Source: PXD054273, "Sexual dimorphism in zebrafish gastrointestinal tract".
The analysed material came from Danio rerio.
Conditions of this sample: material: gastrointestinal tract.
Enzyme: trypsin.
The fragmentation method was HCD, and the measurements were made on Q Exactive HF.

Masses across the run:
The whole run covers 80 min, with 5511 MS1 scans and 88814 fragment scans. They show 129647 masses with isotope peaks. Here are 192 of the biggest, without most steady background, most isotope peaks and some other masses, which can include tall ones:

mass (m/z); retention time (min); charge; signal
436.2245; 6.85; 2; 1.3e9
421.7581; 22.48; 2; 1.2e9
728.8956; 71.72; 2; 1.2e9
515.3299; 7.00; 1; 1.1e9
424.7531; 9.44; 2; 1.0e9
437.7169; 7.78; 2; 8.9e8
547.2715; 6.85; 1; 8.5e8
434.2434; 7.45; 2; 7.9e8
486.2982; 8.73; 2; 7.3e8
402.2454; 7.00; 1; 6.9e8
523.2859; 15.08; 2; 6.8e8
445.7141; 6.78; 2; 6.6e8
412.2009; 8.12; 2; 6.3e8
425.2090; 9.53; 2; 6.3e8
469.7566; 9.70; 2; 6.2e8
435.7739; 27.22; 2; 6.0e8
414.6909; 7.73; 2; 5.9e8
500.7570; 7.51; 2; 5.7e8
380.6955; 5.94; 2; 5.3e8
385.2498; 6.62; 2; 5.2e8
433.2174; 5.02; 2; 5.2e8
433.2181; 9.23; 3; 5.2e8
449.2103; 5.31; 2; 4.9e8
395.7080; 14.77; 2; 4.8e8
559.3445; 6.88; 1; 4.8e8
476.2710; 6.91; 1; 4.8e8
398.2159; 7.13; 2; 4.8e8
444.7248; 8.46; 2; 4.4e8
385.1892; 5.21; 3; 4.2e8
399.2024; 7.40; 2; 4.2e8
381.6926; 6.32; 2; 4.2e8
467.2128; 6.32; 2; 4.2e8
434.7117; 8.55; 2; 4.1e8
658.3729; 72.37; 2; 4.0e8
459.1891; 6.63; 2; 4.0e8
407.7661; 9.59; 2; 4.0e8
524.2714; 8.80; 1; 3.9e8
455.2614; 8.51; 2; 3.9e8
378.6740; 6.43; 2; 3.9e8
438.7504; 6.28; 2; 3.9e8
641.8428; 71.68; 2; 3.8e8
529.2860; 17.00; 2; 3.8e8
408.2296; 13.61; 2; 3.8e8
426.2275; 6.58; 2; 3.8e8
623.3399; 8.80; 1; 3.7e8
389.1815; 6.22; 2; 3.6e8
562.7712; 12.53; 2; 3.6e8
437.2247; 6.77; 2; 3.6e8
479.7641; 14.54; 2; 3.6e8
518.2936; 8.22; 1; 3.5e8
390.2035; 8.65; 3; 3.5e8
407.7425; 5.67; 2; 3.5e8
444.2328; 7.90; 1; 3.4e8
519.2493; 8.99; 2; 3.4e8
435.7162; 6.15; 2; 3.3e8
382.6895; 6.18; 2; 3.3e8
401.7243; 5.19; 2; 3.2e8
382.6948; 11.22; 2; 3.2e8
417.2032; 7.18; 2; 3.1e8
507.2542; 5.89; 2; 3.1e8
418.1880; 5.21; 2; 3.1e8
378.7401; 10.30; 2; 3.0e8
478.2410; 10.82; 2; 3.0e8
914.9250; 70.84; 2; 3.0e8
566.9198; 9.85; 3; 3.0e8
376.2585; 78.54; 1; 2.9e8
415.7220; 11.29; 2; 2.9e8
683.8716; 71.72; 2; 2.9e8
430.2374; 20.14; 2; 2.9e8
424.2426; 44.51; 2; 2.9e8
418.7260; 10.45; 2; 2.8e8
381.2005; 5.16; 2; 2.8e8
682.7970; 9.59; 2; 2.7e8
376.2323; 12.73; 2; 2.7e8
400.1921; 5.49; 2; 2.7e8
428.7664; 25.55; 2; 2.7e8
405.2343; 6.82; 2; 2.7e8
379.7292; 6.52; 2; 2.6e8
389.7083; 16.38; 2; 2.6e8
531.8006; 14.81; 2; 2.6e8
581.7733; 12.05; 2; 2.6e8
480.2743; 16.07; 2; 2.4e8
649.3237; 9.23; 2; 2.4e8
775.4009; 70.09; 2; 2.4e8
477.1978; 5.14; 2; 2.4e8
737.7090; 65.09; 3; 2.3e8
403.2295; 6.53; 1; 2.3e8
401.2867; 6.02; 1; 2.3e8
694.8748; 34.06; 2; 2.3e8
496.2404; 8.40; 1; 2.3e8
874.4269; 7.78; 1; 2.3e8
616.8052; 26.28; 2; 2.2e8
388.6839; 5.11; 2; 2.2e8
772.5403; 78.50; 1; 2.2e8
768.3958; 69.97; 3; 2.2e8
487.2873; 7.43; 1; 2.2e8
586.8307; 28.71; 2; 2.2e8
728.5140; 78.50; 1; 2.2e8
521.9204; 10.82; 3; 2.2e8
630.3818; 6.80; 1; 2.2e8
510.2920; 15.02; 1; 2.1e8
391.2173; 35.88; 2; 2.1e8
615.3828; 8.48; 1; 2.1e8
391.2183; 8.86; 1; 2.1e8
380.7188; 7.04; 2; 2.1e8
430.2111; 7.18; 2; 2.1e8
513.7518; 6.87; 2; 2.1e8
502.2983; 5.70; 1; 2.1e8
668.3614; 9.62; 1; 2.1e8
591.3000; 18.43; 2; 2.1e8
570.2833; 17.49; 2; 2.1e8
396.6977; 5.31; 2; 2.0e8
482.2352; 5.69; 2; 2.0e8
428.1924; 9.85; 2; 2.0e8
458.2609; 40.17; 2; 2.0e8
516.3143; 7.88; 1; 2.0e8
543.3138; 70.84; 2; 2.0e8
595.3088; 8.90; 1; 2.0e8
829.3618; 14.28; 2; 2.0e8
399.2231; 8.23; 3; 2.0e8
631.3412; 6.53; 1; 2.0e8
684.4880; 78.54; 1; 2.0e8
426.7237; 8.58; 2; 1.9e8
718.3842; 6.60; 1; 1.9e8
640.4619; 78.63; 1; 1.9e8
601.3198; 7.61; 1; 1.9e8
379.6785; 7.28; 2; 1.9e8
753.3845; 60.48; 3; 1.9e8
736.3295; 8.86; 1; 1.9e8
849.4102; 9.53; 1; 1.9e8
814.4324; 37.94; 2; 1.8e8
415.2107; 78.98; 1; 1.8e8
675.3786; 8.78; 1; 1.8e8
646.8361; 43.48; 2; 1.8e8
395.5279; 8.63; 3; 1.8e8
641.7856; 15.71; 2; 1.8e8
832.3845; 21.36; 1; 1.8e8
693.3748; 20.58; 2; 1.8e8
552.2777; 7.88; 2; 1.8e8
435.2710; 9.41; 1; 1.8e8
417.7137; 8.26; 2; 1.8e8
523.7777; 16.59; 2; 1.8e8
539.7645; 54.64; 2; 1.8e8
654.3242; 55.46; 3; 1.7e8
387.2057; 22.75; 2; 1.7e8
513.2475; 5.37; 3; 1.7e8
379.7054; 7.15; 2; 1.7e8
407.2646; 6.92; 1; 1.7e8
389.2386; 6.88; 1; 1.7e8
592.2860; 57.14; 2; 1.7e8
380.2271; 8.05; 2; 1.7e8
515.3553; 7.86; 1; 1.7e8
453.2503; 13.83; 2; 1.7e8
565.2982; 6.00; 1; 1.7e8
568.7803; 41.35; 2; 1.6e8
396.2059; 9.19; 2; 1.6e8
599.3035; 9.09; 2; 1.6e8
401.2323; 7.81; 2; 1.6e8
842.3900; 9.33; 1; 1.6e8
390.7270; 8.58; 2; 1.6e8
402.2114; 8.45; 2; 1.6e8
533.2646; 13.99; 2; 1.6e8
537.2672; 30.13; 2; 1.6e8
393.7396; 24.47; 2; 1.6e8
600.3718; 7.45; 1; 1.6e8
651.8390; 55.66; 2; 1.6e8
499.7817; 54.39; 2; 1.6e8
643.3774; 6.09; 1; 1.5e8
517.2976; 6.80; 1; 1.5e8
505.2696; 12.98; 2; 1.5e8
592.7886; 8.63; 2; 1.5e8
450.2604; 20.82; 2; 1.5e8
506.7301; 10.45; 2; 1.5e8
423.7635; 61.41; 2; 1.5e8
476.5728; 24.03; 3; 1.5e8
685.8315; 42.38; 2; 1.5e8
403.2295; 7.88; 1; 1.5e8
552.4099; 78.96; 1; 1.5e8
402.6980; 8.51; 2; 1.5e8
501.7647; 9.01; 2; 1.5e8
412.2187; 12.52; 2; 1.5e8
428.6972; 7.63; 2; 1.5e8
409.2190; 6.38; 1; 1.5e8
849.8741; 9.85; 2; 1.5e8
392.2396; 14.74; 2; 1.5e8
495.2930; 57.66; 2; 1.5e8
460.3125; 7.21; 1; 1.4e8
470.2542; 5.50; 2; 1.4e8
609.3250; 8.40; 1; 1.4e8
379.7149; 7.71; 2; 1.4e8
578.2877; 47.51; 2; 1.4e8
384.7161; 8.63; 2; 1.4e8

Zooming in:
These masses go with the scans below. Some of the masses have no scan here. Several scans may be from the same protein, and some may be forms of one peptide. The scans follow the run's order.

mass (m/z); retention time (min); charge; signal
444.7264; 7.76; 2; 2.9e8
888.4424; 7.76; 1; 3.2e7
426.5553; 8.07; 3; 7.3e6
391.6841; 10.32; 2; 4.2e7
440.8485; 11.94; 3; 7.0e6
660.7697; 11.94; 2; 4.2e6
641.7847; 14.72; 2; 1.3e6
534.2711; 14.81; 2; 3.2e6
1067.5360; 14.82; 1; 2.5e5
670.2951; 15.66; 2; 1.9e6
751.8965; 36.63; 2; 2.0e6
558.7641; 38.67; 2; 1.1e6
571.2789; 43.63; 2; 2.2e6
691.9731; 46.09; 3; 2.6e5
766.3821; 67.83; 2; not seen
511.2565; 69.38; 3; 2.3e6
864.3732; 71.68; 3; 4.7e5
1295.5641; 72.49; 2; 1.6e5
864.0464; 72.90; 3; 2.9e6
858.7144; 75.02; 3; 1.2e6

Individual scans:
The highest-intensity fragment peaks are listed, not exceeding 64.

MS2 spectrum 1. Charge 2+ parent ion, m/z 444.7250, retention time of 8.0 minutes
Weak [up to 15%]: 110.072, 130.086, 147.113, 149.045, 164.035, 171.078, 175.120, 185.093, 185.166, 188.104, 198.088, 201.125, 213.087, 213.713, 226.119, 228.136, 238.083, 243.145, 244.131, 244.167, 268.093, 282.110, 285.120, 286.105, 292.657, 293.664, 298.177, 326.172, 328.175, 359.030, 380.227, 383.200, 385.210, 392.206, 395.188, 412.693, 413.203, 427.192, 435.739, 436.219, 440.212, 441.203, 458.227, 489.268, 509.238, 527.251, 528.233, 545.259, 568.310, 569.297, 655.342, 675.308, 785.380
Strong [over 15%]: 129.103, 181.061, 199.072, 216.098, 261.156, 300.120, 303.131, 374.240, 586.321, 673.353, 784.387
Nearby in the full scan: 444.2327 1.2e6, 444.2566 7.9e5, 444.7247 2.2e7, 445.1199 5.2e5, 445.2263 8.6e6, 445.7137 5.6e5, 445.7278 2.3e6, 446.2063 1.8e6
Best match: SQSPDINK
Certainty: 98%
From: Sucrase-isomaltase, intestinal (si, A0AC58HWA7)
Assignments: 129.103 [y1-H2O] | 130.086 [y1-NH3] | 147.113 [y1] | 185.093 [int SP] | 188.104 [a2] | 198.088 [b2-H2O] | 199.072 [b2-NH3] | 213.087 [int PD] | 216.098 [b2] | 228.136 [int IN] | 243.145 [y2-H2O] | 244.131 [y2-NH3] | 261.156 [y2] | 282.110 [int SPD-H2O] | 285.120 [b3-H2O] | 286.105 [b3-NH3] | 293.664 [y5++] | 300.120 [int SPD] | 303.131 [b3] | 326.172 [int PDI] | 328.175 [y6-H2O++] | 374.240 [y3] | 392.206 [y7-H2O++] | 413.203 [int SPDI] | 440.212 [int PDIN] | 489.268 [y4] | 568.310 [y5-H2O] | 569.297 [y5-NH3] | 586.321 [y5] | 655.342 [y6-H2O] | 673.353 [y6] | 784.387 [y7-NH3]

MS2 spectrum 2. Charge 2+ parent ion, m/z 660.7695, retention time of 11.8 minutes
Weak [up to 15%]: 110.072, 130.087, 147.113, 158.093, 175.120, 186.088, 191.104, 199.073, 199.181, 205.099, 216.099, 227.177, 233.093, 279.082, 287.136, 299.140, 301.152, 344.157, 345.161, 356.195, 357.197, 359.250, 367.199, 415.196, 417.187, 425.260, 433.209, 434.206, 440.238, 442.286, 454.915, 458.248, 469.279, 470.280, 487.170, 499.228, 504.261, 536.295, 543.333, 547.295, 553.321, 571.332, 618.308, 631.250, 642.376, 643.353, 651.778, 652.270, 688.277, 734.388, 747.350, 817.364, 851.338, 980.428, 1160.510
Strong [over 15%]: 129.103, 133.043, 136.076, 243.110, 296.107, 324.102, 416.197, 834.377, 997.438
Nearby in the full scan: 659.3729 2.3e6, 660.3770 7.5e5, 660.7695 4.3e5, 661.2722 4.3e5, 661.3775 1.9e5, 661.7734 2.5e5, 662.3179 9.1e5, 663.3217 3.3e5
Best match: C(+57.02)YYSENHGYK
Certainty: 99%
From: Sucrase-isomaltase, intestinal (si, A0AC58HWA7)
Assignments: 110.072 [immonium H] | 129.103 [y1-H2O] | 130.087 [y1-NH3] | 133.043 [a1] | 136.076 [immonium Y] | 147.113 [y1] | 296.107 [a2] | 324.102 [b2] | 367.199 [y3] | 487.170 [b3] | 499.228 [y8++] | 504.261 [y4] | 618.308 [y5] | 651.778 [precursor-H2O++] | 652.270 [precursor-NH3++] | 747.350 [y6] | 817.364 [y7-NH3] | 834.377 [y7] | 980.428 [y8-NH3] | 997.438 [y8] | 1160.510 [y9]

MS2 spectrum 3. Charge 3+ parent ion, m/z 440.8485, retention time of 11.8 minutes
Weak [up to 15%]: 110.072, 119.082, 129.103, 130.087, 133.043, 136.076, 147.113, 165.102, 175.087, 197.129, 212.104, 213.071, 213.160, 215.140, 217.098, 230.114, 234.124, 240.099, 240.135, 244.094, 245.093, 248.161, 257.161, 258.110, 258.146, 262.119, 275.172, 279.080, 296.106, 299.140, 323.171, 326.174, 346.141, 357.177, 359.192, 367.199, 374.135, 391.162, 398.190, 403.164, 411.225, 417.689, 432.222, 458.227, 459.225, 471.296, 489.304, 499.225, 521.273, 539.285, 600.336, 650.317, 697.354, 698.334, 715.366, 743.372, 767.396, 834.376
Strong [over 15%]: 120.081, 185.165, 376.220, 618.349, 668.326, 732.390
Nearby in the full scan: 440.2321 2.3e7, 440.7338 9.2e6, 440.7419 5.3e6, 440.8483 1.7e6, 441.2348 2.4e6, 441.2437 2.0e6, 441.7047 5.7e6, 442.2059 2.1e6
Same neutral mass as scan 2, in a different charge state and at about the same time. Shared peaks include that scan's y1, y3, y7 and y8++.
Best match: C(+57.02)YYSENHGYK
Certainty: 65%
From: Sucrase-isomaltase, intestinal (si, A0AC58HWA7), if the peptide is right
Assignments: 110.072 [immonium H] | 129.103 [y1-H2O] | 130.087 [y1-NH3] | 133.043 [a1] | 136.076 [immonium Y] | 147.113 [y1] | 296.106 [a2] | 367.199 [y3] | 417.689 [y7++] | 499.225 [y8++] | 834.376 [y7]

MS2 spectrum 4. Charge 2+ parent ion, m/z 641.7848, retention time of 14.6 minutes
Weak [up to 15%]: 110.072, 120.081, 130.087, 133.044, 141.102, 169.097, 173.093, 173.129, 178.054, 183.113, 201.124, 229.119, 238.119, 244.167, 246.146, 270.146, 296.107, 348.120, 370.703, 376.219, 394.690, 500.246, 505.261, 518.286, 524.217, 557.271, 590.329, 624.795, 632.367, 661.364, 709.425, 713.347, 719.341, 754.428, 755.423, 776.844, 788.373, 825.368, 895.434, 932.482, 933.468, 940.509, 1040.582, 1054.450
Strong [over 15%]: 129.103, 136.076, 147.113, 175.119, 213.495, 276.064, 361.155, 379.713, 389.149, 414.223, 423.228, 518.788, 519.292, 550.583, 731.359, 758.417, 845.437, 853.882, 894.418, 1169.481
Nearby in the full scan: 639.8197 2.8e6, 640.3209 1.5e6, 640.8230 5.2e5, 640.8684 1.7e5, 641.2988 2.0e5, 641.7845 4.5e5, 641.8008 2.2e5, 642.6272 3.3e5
Best match: IDC(+57.02)YPEEGATK
Certainty: 99%
From: Sucrase-isomaltase, intestinal (si, A0AC58HWA7)
Assignments: 129.103 [y1-H2O] | 130.087 [y1-NH3] | 133.044 [immonium C(cam)] | 136.076 [immonium Y] | 147.113 [y1] | 201.124 [a2] | 229.119 [b2] | 361.155 [a3] | 376.219 [y4] | 389.149 [b3] | 505.261 [y5] | 713.347 [y7-H2O] | 731.359 [y7] | 894.418 [y8] | 1054.450 [y9] | 1169.481 [y10]

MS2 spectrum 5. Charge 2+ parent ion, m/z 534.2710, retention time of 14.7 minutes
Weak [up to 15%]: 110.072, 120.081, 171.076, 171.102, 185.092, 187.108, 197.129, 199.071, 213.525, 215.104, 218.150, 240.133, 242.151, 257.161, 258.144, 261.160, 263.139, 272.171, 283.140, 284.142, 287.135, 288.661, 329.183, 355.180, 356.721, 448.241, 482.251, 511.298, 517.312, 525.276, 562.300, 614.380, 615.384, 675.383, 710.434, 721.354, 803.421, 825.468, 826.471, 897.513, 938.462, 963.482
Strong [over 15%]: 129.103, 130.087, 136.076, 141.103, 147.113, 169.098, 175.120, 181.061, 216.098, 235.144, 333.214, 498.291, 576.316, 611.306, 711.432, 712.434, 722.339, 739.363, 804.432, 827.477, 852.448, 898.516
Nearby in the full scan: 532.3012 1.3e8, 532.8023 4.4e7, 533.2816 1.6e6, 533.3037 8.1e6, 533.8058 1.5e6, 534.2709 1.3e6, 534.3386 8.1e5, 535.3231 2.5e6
Best match: SQIQYDSVK
Certainty: 99%
From: Sucrase-isomaltase, intestinal (si, A0AC58HWA7)
Assignments: 129.103 [y1-H2O] | 130.087 [y1-NH3] | 136.076 [immonium Y] | 147.113 [y1] | 199.071 [b2-NH3] | 216.098 [b2] | 329.183 [b3] | 333.214 [y3] | 448.241 [y4] | 611.306 [y5] | 721.354 [y6-H2O] | 722.339 [y6-NH3] | 739.363 [y6] | 852.448 [y7] | 963.482 [y8-NH3]

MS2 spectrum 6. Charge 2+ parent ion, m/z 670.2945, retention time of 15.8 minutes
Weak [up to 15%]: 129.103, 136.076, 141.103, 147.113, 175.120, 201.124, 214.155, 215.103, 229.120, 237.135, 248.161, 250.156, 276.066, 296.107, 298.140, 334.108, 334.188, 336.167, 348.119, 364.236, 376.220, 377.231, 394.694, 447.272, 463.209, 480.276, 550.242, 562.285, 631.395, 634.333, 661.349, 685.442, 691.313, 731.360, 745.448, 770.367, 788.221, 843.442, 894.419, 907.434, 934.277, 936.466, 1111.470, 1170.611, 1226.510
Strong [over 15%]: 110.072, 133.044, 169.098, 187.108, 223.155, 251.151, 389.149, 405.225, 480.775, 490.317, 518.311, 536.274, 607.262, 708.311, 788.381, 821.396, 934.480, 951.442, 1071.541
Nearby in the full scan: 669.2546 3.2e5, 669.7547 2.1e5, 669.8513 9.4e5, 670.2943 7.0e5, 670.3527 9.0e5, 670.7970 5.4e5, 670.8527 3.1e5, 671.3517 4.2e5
Compared with scan 4, this peptide measures about 57.02 Da heavier. Recurring here: that scan's b2, b3, y1 and y4. Moved by the same mass: that scan's y5 to 562.285, y7 to 788.381, y8 to 951.442, y9 to 1111.470, y10 to 1226.510.
Best match: IDC(+57.02)YPEE(+57.02)GATK
Certainty: 70%
From: Sucrase-isomaltase, intestinal (si, A0AC58HWA7), if the peptide is right
Assignments: 129.103 [y1-H2O] | 133.044 [immonium C(cam)] | 136.076 [immonium Y] | 147.113 [y1] | 201.124 [a2] | 229.120 [b2] | 248.161 [y2] | 376.220 [y4] | 389.149 [b3] | 394.694 [y7++] | 562.285 [y5] | 770.367 [y7-H2O] | 788.381 [y7] | 951.442 [y8] | 1111.470 [y9] | 1226.510 [y10]

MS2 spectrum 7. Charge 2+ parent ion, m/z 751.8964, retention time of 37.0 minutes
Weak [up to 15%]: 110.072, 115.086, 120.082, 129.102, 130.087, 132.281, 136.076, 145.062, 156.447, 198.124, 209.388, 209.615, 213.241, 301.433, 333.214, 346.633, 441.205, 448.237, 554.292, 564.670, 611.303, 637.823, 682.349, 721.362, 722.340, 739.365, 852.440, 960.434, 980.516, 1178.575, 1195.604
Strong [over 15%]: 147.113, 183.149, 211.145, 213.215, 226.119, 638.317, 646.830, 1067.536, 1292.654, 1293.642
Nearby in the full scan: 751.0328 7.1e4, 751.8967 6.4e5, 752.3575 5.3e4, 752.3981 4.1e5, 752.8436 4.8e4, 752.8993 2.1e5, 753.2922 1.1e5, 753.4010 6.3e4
Compared with scan 5, this peptide measures about 435.25 Da heavier. The peaks in common include that scan's y1, y3, y4, y5, y6 and y7.
Best match: PLPQSQIQYDSVK
Certainty: 99%
From: Sucrase-isomaltase, intestinal (si, A0AC58HWA7)
Assignments: 129.102 [y1-H2O] | 130.087 [y1-NH3] | 136.076 [immonium Y] | 147.113 [y1] | 183.149 [a2] | 198.124 [int PQ-CO] | 211.145 [b2] | 226.119 [int PQ] | 333.214 [y3] | 448.237 [y4] | 554.292 [int PQSQI] | 611.303 [y5] | 637.823 [y11-H2O++] | 638.317 [y11-NH3++] | 646.830 [y11++] | 682.349 [int PQSQIQ] | 721.362 [y6-H2O] | 722.340 [y6-NH3] | 739.365 [y6] | 852.440 [y7] | 980.516 [y8] | 1067.536 [y9] | 1178.575 [y10-NH3] | 1195.604 [y10] | 1292.654 [y11]

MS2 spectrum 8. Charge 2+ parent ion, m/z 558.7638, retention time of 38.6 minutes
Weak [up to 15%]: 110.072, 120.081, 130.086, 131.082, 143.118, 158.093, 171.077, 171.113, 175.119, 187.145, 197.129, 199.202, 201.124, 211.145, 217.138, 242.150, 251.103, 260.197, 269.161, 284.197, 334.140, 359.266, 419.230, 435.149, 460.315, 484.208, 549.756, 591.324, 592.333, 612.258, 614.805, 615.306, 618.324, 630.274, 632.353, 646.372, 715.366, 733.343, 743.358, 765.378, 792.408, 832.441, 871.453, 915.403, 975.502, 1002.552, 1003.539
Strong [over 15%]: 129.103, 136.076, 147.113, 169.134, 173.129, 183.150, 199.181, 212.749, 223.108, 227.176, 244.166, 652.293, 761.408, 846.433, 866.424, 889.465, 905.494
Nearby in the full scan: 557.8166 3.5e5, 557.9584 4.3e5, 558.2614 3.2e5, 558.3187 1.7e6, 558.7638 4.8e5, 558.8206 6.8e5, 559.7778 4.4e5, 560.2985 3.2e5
Best match: SYTISW(+31.99)EAK
Certainty: 85%
From: Sucrase-isomaltase, intestinal (si, A0AC58HWA7)
Assignments: 129.103 [y1-H2O] | 130.086 [y1-NH3] | 136.076 [immonium Y] | 147.113 [y1] | 201.124 [y2-NH3] | 223.108 [a2] | 251.103 [b2] | 334.140 [b3-H2O] | 549.756 [precursor-H2O++] | 652.293 [y5] | 765.378 [y6] | 866.424 [y7]

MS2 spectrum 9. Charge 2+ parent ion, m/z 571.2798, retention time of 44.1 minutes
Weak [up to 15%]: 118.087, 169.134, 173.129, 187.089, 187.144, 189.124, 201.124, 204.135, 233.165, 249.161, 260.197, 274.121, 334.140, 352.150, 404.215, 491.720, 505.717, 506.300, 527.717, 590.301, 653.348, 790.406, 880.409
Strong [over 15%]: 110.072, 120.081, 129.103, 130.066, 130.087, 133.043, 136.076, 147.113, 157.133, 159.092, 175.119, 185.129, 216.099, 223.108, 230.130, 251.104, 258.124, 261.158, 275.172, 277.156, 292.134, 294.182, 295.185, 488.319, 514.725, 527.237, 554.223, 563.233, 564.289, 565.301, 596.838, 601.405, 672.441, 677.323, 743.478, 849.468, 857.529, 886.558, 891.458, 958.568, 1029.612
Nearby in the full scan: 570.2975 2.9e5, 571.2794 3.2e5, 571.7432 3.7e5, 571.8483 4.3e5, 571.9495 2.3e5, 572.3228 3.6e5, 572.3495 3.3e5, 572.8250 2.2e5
Relative to scan 8, this peptide measures about 25.03 Da heavier. Shared peaks include that scan's b2 and y1. Moved by the same mass: that scan's y5 to 677.323, y6 to 790.406, y7 to 891.458.
Best match: SYTISWE(+57.02)AK
Certainty: 55%
From: Sucrase-isomaltase, intestinal (si, A0AC58HWA7), if the peptide is right
Assignments: 129.103 [y1-H2O] | 130.087 [y1-NH3] | 136.076 [immonium Y] | 147.113 [y1] | 159.092 [immonium W] | 201.124 [y2-NH3] | 223.108 [a2] | 251.104 [b2] | 334.140 [b3-H2O] | 352.150 [b3] | 404.215 [y3] | 590.301 [y4] | 677.323 [y5] | 790.406 [y6] | 891.458 [y7]

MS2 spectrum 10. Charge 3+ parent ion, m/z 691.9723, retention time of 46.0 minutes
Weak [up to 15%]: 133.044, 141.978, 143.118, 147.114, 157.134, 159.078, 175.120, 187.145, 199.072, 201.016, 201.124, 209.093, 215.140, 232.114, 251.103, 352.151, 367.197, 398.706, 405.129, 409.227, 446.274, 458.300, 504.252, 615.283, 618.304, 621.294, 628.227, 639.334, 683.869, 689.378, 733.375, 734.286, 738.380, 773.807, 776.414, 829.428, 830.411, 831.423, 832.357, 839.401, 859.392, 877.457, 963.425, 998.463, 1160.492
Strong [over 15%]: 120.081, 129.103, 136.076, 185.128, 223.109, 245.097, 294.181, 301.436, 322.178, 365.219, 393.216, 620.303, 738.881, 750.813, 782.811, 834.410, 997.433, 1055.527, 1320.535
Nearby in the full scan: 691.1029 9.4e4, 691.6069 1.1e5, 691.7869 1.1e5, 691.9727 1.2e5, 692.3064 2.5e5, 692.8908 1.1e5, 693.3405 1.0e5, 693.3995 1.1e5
Against scan 2, the neutral mass is about 753.37 Da heavier. Shared peaks include that scan's y1, y3, y4, y5, y8 and y9.
Best match: EPLAVPM(+15.99)C(+57.02)YYSENHGYK
Certainty: 98%
From: Sucrase-isomaltase, intestinal (si, A0AC58HWA7)
Assignments: 129.103 [y1-H2O] | 133.044 [immonium C(cam)] | 136.076 [immonium Y] | 147.114 [y1] | 209.093 [b2-H2O] | 322.178 [b3-H2O] | 367.197 [y3] | 393.216 [b4-H2O] | 504.252 [y4] | 618.304 [y5] | 734.286 [y11++] | 750.813 [y12-CH4SO++] | 773.807 [y12-H2O++] | 782.811 [y12++] | 832.357 [y13++] | 997.433 [y8] | 1160.492 [y9] | 1320.535 [y10]

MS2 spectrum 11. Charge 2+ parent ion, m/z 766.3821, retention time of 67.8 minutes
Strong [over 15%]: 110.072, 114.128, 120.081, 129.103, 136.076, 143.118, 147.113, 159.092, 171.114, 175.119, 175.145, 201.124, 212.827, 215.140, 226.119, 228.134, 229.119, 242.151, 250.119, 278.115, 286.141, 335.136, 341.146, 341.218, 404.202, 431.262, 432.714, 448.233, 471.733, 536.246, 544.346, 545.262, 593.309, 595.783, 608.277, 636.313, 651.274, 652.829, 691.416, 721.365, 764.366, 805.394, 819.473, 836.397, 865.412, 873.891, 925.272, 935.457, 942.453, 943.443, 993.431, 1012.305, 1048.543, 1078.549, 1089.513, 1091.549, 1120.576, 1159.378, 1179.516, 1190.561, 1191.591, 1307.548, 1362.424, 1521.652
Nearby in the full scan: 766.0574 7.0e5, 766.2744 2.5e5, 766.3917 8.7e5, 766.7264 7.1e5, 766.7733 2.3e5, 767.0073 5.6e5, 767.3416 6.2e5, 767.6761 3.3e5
Best match: VEITFHDEIC(+57.02)LR
Certainty: 99%
From: Sucrase-isomaltase, intestinal (si, A0AC58HWA7)
Assignments: 110.072 [immonium H] | 120.081 [immonium F] | 175.119 [y1] | 201.124 [a2] | 229.119 [b2] | 448.233 [y3] | 471.733 [y7++] | 536.246 [y8-H2O++] | 545.262 [y8++] | 595.783 [y9++] | 805.394 [y6] | 942.453 [y7] | 1089.513 [y8] | 1190.561 [y9]

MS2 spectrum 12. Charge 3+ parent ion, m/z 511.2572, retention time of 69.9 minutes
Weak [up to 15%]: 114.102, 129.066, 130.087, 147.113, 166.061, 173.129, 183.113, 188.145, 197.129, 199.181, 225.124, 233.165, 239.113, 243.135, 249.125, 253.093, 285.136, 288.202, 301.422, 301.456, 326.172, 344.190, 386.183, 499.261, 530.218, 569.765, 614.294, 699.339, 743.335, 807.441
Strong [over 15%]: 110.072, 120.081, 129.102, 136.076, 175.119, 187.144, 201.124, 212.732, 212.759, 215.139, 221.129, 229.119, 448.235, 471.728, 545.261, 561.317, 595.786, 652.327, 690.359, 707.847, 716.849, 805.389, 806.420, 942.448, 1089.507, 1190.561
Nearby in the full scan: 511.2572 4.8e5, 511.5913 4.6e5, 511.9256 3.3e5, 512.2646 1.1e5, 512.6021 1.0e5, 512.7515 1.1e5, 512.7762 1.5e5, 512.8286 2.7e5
Same neutral mass as scan 11, in a different charge state, but 2 min later. The peaks in common include scan 11's y3, y6, y7, y7++, y8, y8++, y9 and y9++.
Best match: VEITFHDEIC(+57.02)LR
Certainty: 99%
From: Sucrase-isomaltase, intestinal (si, A0AC58HWA7)
Assignments: 110.072 [immonium H] | 120.081 [immonium F] | 175.119 [y1] | 187.144 [int IT-CO] | 197.129 [int IT-H2O] | 201.124 [a2] | 215.139 [int IT] | 221.129 [int TF-CO] | 225.124 [int EI-H2O] | 229.119 [b2] | 243.135 [int EI] | 249.125 [int TF] | 253.093 [int HD] | 285.136 [int FH] | 288.202 [y2] | 386.183 [int TFH] | 448.235 [y3] | 471.728 [y7++] | 545.261 [y8++] | 561.317 [y4] | 595.786 [y9++] | 652.327 [y10++] | 690.359 [y5] | 707.847 [y11-H2O++] | 716.849 [y11++] | 805.389 [y6] | 942.448 [y7] | 1089.507 [y8] | 1190.561 [y9]

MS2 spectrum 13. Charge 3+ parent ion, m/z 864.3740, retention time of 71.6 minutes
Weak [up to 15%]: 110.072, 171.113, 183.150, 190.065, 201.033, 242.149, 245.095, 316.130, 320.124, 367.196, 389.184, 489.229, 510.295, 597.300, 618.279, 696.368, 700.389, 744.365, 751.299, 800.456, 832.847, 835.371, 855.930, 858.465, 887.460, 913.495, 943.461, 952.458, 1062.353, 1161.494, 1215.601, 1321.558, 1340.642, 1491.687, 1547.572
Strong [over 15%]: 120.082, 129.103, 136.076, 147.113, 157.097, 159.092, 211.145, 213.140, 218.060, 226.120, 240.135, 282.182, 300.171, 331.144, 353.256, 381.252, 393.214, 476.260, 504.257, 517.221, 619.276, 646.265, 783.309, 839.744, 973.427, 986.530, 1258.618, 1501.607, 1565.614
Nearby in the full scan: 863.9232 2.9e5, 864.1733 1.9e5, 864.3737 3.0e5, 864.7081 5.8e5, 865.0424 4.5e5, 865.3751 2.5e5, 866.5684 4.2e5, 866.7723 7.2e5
Relative to scan 10, this peptide measures about 517.21 Da heavier. Shared peaks include that scan's y1, y3 and y4.
Best match: GC(+57.02)IWEPLAVPM(+15.99)C(+57.02)YYSEN(+0.98)HGYK
Certainty: 90%
Runners-up: GC(+57.02)IWEPLAVP(+15.99)MC(+57.02)YYSEN(+0.98)HGYK 5%
The fragments leave the site open.
From: Sucrase-isomaltase, intestinal (si, A0AC58HWA7)
Assignments, assuming the first: 110.072 [immonium H] | 129.103 [y1-H2O] | 136.076 [immonium Y] | 147.113 [y1] | 159.092 [immonium W] | 171.113 [int AV] | 183.150 [int PL-CO] | 190.065 [a2] | 211.145 [int PL] | 218.060 [b2] | 245.095 [int PM(+15.99)] | 282.182 [int PLA] | 300.171 [int IW] | 316.130 [int WE] | 331.144 [b3] | 367.196 [y3] | 381.252 [int PLAV] | 489.229 [a4] | 504.257 [y4] | 517.221 [b4] | 619.276 [y5] | 646.265 [b5] | 783.309 [y12++] | 832.847 [y13++] | 835.371 [y7] | 973.427 [y16++] | 1161.494 [y9] | 1501.607 [y12-CH4SO] | 1547.572 [y12-H2O] | 1565.614 [y12]

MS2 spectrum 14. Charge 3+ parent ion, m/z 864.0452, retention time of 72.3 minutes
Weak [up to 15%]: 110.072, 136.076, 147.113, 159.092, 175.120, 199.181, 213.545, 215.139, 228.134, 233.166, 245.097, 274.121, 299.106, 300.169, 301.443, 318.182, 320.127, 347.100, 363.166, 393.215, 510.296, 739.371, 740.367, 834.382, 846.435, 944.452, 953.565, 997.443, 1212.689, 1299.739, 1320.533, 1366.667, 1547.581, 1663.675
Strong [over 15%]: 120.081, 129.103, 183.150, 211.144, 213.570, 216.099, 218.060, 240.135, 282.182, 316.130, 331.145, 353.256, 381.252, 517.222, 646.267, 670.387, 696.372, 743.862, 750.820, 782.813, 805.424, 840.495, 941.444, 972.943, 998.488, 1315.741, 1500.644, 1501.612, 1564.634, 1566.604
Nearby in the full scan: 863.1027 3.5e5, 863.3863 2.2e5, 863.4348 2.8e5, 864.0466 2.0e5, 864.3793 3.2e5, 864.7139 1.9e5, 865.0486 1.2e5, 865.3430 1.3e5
Relative to scan 13, this peptide measures about 0.99 Da lighter. Shared peaks include that scan's b2, b3, b4, b5 and y1. Moved by the same mass, divided by the ion's charge: that scan's y7 to 834.382, y12 to 1564.634, y12++ to 782.813, y16++ to 972.943.
Best match: GC(+57.02)IWEPLAVPM(+15.99)C(+57.02)YYSENHGYK
Certainty: 99%
From: Sucrase-isomaltase, intestinal (si, A0AC58HWA7)
Assignments: 110.072 [immonium H] | 129.103 [y1-H2O] | 136.076 [immonium Y] | 147.113 [y1] | 159.092 [immonium W] | 218.060 [b2] | 282.182 [int PLA] | 331.145 [b3] | 381.252 [int PLAV] | 517.222 [b4] | 646.267 [b5] | 750.820 [y12-CH4SO++] | 782.813 [y12++] | 834.382 [y7] | 972.943 [y16++] | 997.443 [y8] | 1320.533 [y10] | 1547.581 [y12-NH3] | 1564.634 [y12] | 1663.675 [y13]

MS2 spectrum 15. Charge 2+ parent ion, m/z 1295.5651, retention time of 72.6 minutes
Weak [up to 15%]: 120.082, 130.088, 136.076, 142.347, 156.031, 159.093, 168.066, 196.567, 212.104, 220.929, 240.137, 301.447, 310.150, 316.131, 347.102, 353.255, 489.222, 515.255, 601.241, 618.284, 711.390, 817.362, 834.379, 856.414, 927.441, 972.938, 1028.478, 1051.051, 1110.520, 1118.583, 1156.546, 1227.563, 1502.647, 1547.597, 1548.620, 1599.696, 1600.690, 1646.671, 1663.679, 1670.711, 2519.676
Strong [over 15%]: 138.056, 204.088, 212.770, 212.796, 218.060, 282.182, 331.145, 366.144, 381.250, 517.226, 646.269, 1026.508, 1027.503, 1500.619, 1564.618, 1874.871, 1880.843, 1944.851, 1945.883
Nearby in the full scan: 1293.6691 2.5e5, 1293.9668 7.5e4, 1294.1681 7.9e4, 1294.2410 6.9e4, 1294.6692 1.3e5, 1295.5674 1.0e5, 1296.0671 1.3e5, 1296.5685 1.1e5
Same neutral mass as scan 14, in a different charge state and at about the same time. The peaks in common include that scan's b2, b3, b4, b5, y7, y12, y13 and y16++.
Best match: GC(+57.02)IWEPLAVPM(+15.99)C(+57.02)YYSENHGYK
Certainty: 90%
From: Sucrase-isomaltase, intestinal (si, A0AC58HWA7)
Assignments: 130.088 [y1-NH3] | 136.076 [immonium Y] | 159.093 [immonium W] | 218.060 [b2] | 282.182 [int PLA] | 331.145 [b3] | 381.250 [int PLAV] | 517.226 [b4] | 646.269 [b5] | 817.362 [y7-NH3] | 834.379 [y7] | 856.414 [b7] | 927.441 [b8] | 972.938 [y16++] | 1026.508 [b9] | 1027.503 [b9 13C] | 1500.619 [y12-CH4SO] | 1547.597 [y12-NH3] | 1564.618 [y12] | 1599.696 [y13-CH4SO] | 1600.690 [y13-CH4SO 13C] | 1646.671 [y13-NH3] | 1663.679 [y13] | 1944.851 [y16]

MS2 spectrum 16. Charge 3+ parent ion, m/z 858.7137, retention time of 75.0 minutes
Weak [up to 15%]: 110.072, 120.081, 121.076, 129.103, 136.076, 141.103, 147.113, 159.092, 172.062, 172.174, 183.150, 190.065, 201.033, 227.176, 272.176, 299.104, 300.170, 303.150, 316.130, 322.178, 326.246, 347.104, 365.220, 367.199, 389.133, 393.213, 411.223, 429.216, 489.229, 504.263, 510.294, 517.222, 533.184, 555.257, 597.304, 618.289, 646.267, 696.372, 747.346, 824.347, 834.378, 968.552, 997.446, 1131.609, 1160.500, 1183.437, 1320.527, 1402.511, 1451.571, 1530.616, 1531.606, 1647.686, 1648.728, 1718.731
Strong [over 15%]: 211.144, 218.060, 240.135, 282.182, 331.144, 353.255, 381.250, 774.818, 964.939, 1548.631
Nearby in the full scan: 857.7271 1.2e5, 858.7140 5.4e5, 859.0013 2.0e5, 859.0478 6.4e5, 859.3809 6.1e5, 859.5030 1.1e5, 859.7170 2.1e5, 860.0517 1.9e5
Compared with scan 14, this peptide measures about 15.99 Da lighter. Recurring here: that scan's b2, b3, b4, b5, y1, y7, y8 and y10. Shifted by that mass, divided by the ion's charge: scan 14's y12 to 1548.631, y12++ to 774.818, y13 to 1647.686, y16++ to 964.939.
Best match: GC(+57.02)IWEPLAVPMC(+57.02)YYSENHGYK
Certainty: 99%
From: Sucrase-isomaltase, intestinal (si, A0AC58HWA7)
Assignments: 110.072 [immonium H] | 129.103 [y1-H2O] | 136.076 [immonium Y] | 147.113 [y1] | 159.092 [immonium W] | 183.150 [int PL-CO] | 190.065 [a2] | 211.144 [int PL] | 218.060 [b2] | 272.176 [int IW-CO] | 282.182 [int PLA] | 300.170 [int IW] | 303.150 [a3] | 316.130 [int WE] | 331.144 [b3] | 367.199 [y3] | 381.250 [int PLAV] | 389.133 [int PMC(+57.02)] | 411.223 [int EPLA] | 429.216 [int IWE] | 489.229 [a4] | 504.263 [y4] | 517.222 [b4] | 646.267 [b5] | 747.346 [y6] | 774.818 [y12++] | 824.347 [y13++] | 834.378 [y7] | 964.939 [y16++] | 997.446 [y8] | 1160.500 [y9] | 1320.527 [y10] | 1451.571 [y11] | 1530.616 [y12-H2O] | 1531.606 [y12-NH3] | 1548.631 [y12] | 1647.686 [y13] | 1718.731 [y14]

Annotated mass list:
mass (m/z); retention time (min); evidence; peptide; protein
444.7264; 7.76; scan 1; SQSPDINK; Sucrase-isomaltase, intestinal (A0AC58HWA7)
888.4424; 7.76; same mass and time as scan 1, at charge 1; SQSPDINK; Sucrase-isomaltase, intestinal (A0AC58HWA7)
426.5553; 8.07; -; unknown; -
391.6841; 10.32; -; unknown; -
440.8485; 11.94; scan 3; C(+57.02)YYSENHGYK (uncertain); Sucrase-isomaltase, intestinal (A0AC58HWA7), if the peptide is right
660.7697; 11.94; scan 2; C(+57.02)YYSENHGYK; Sucrase-isomaltase, intestinal (A0AC58HWA7)
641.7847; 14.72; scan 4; IDC(+57.02)YPEEGATK; Sucrase-isomaltase, intestinal (A0AC58HWA7)
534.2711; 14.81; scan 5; SQIQYDSVK; Sucrase-isomaltase, intestinal (A0AC58HWA7)
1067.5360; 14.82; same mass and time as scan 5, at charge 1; SQIQYDSVK; Sucrase-isomaltase, intestinal (A0AC58HWA7)
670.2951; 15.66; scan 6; IDC(+57.02)YPEE(+57.02)GATK (uncertain); Sucrase-isomaltase, intestinal (A0AC58HWA7), if the peptide is right
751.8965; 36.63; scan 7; PLPQSQIQYDSVK; Sucrase-isomaltase, intestinal (A0AC58HWA7)
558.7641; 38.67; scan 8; SYTISW(+31.99)EAK; Sucrase-isomaltase, intestinal (A0AC58HWA7)
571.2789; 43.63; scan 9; SYTISWE(+57.02)AK (uncertain); Sucrase-isomaltase, intestinal (A0AC58HWA7), if the peptide is right
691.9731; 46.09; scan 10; EPLAVPM(+15.99)C(+57.02)YYSENHGYK; Sucrase-isomaltase, intestinal (A0AC58HWA7)
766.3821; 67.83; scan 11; VEITFHDEIC(+57.02)LR; Sucrase-isomaltase, intestinal (A0AC58HWA7)
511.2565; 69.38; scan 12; VEITFHDEIC(+57.02)LR; Sucrase-isomaltase, intestinal (A0AC58HWA7)
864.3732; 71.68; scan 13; GC(+57.02)IWEPLAVPM(+15.99)C(+57.02)YYSEN(+0.98)HGYK (site uncertain); Sucrase-isomaltase, intestinal (A0AC58HWA7)
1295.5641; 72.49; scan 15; GC(+57.02)IWEPLAVPM(+15.99)C(+57.02)YYSENHGYK; Sucrase-isomaltase, intestinal (A0AC58HWA7)
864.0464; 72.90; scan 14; GC(+57.02)IWEPLAVPM(+15.99)C(+57.02)YYSENHGYK; Sucrase-isomaltase, intestinal (A0AC58HWA7)
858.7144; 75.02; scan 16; GC(+57.02)IWEPLAVPMC(+57.02)YYSENHGYK; Sucrase-isomaltase, intestinal (A0AC58HWA7)

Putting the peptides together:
- Scans 1, 2, 4, 5, 7, 8, 10, 11, 12, 13, 14, 15 and 16: 9 peptides of Sucrase-isomaltase, intestinal (si, A0AC58HWA7). These scans cover residues 887-899, 914-922, 926-936, 943-963, 989-996 and 999-1010 of its 1809 residues. Scans 3, 6 and 9 may belong here too.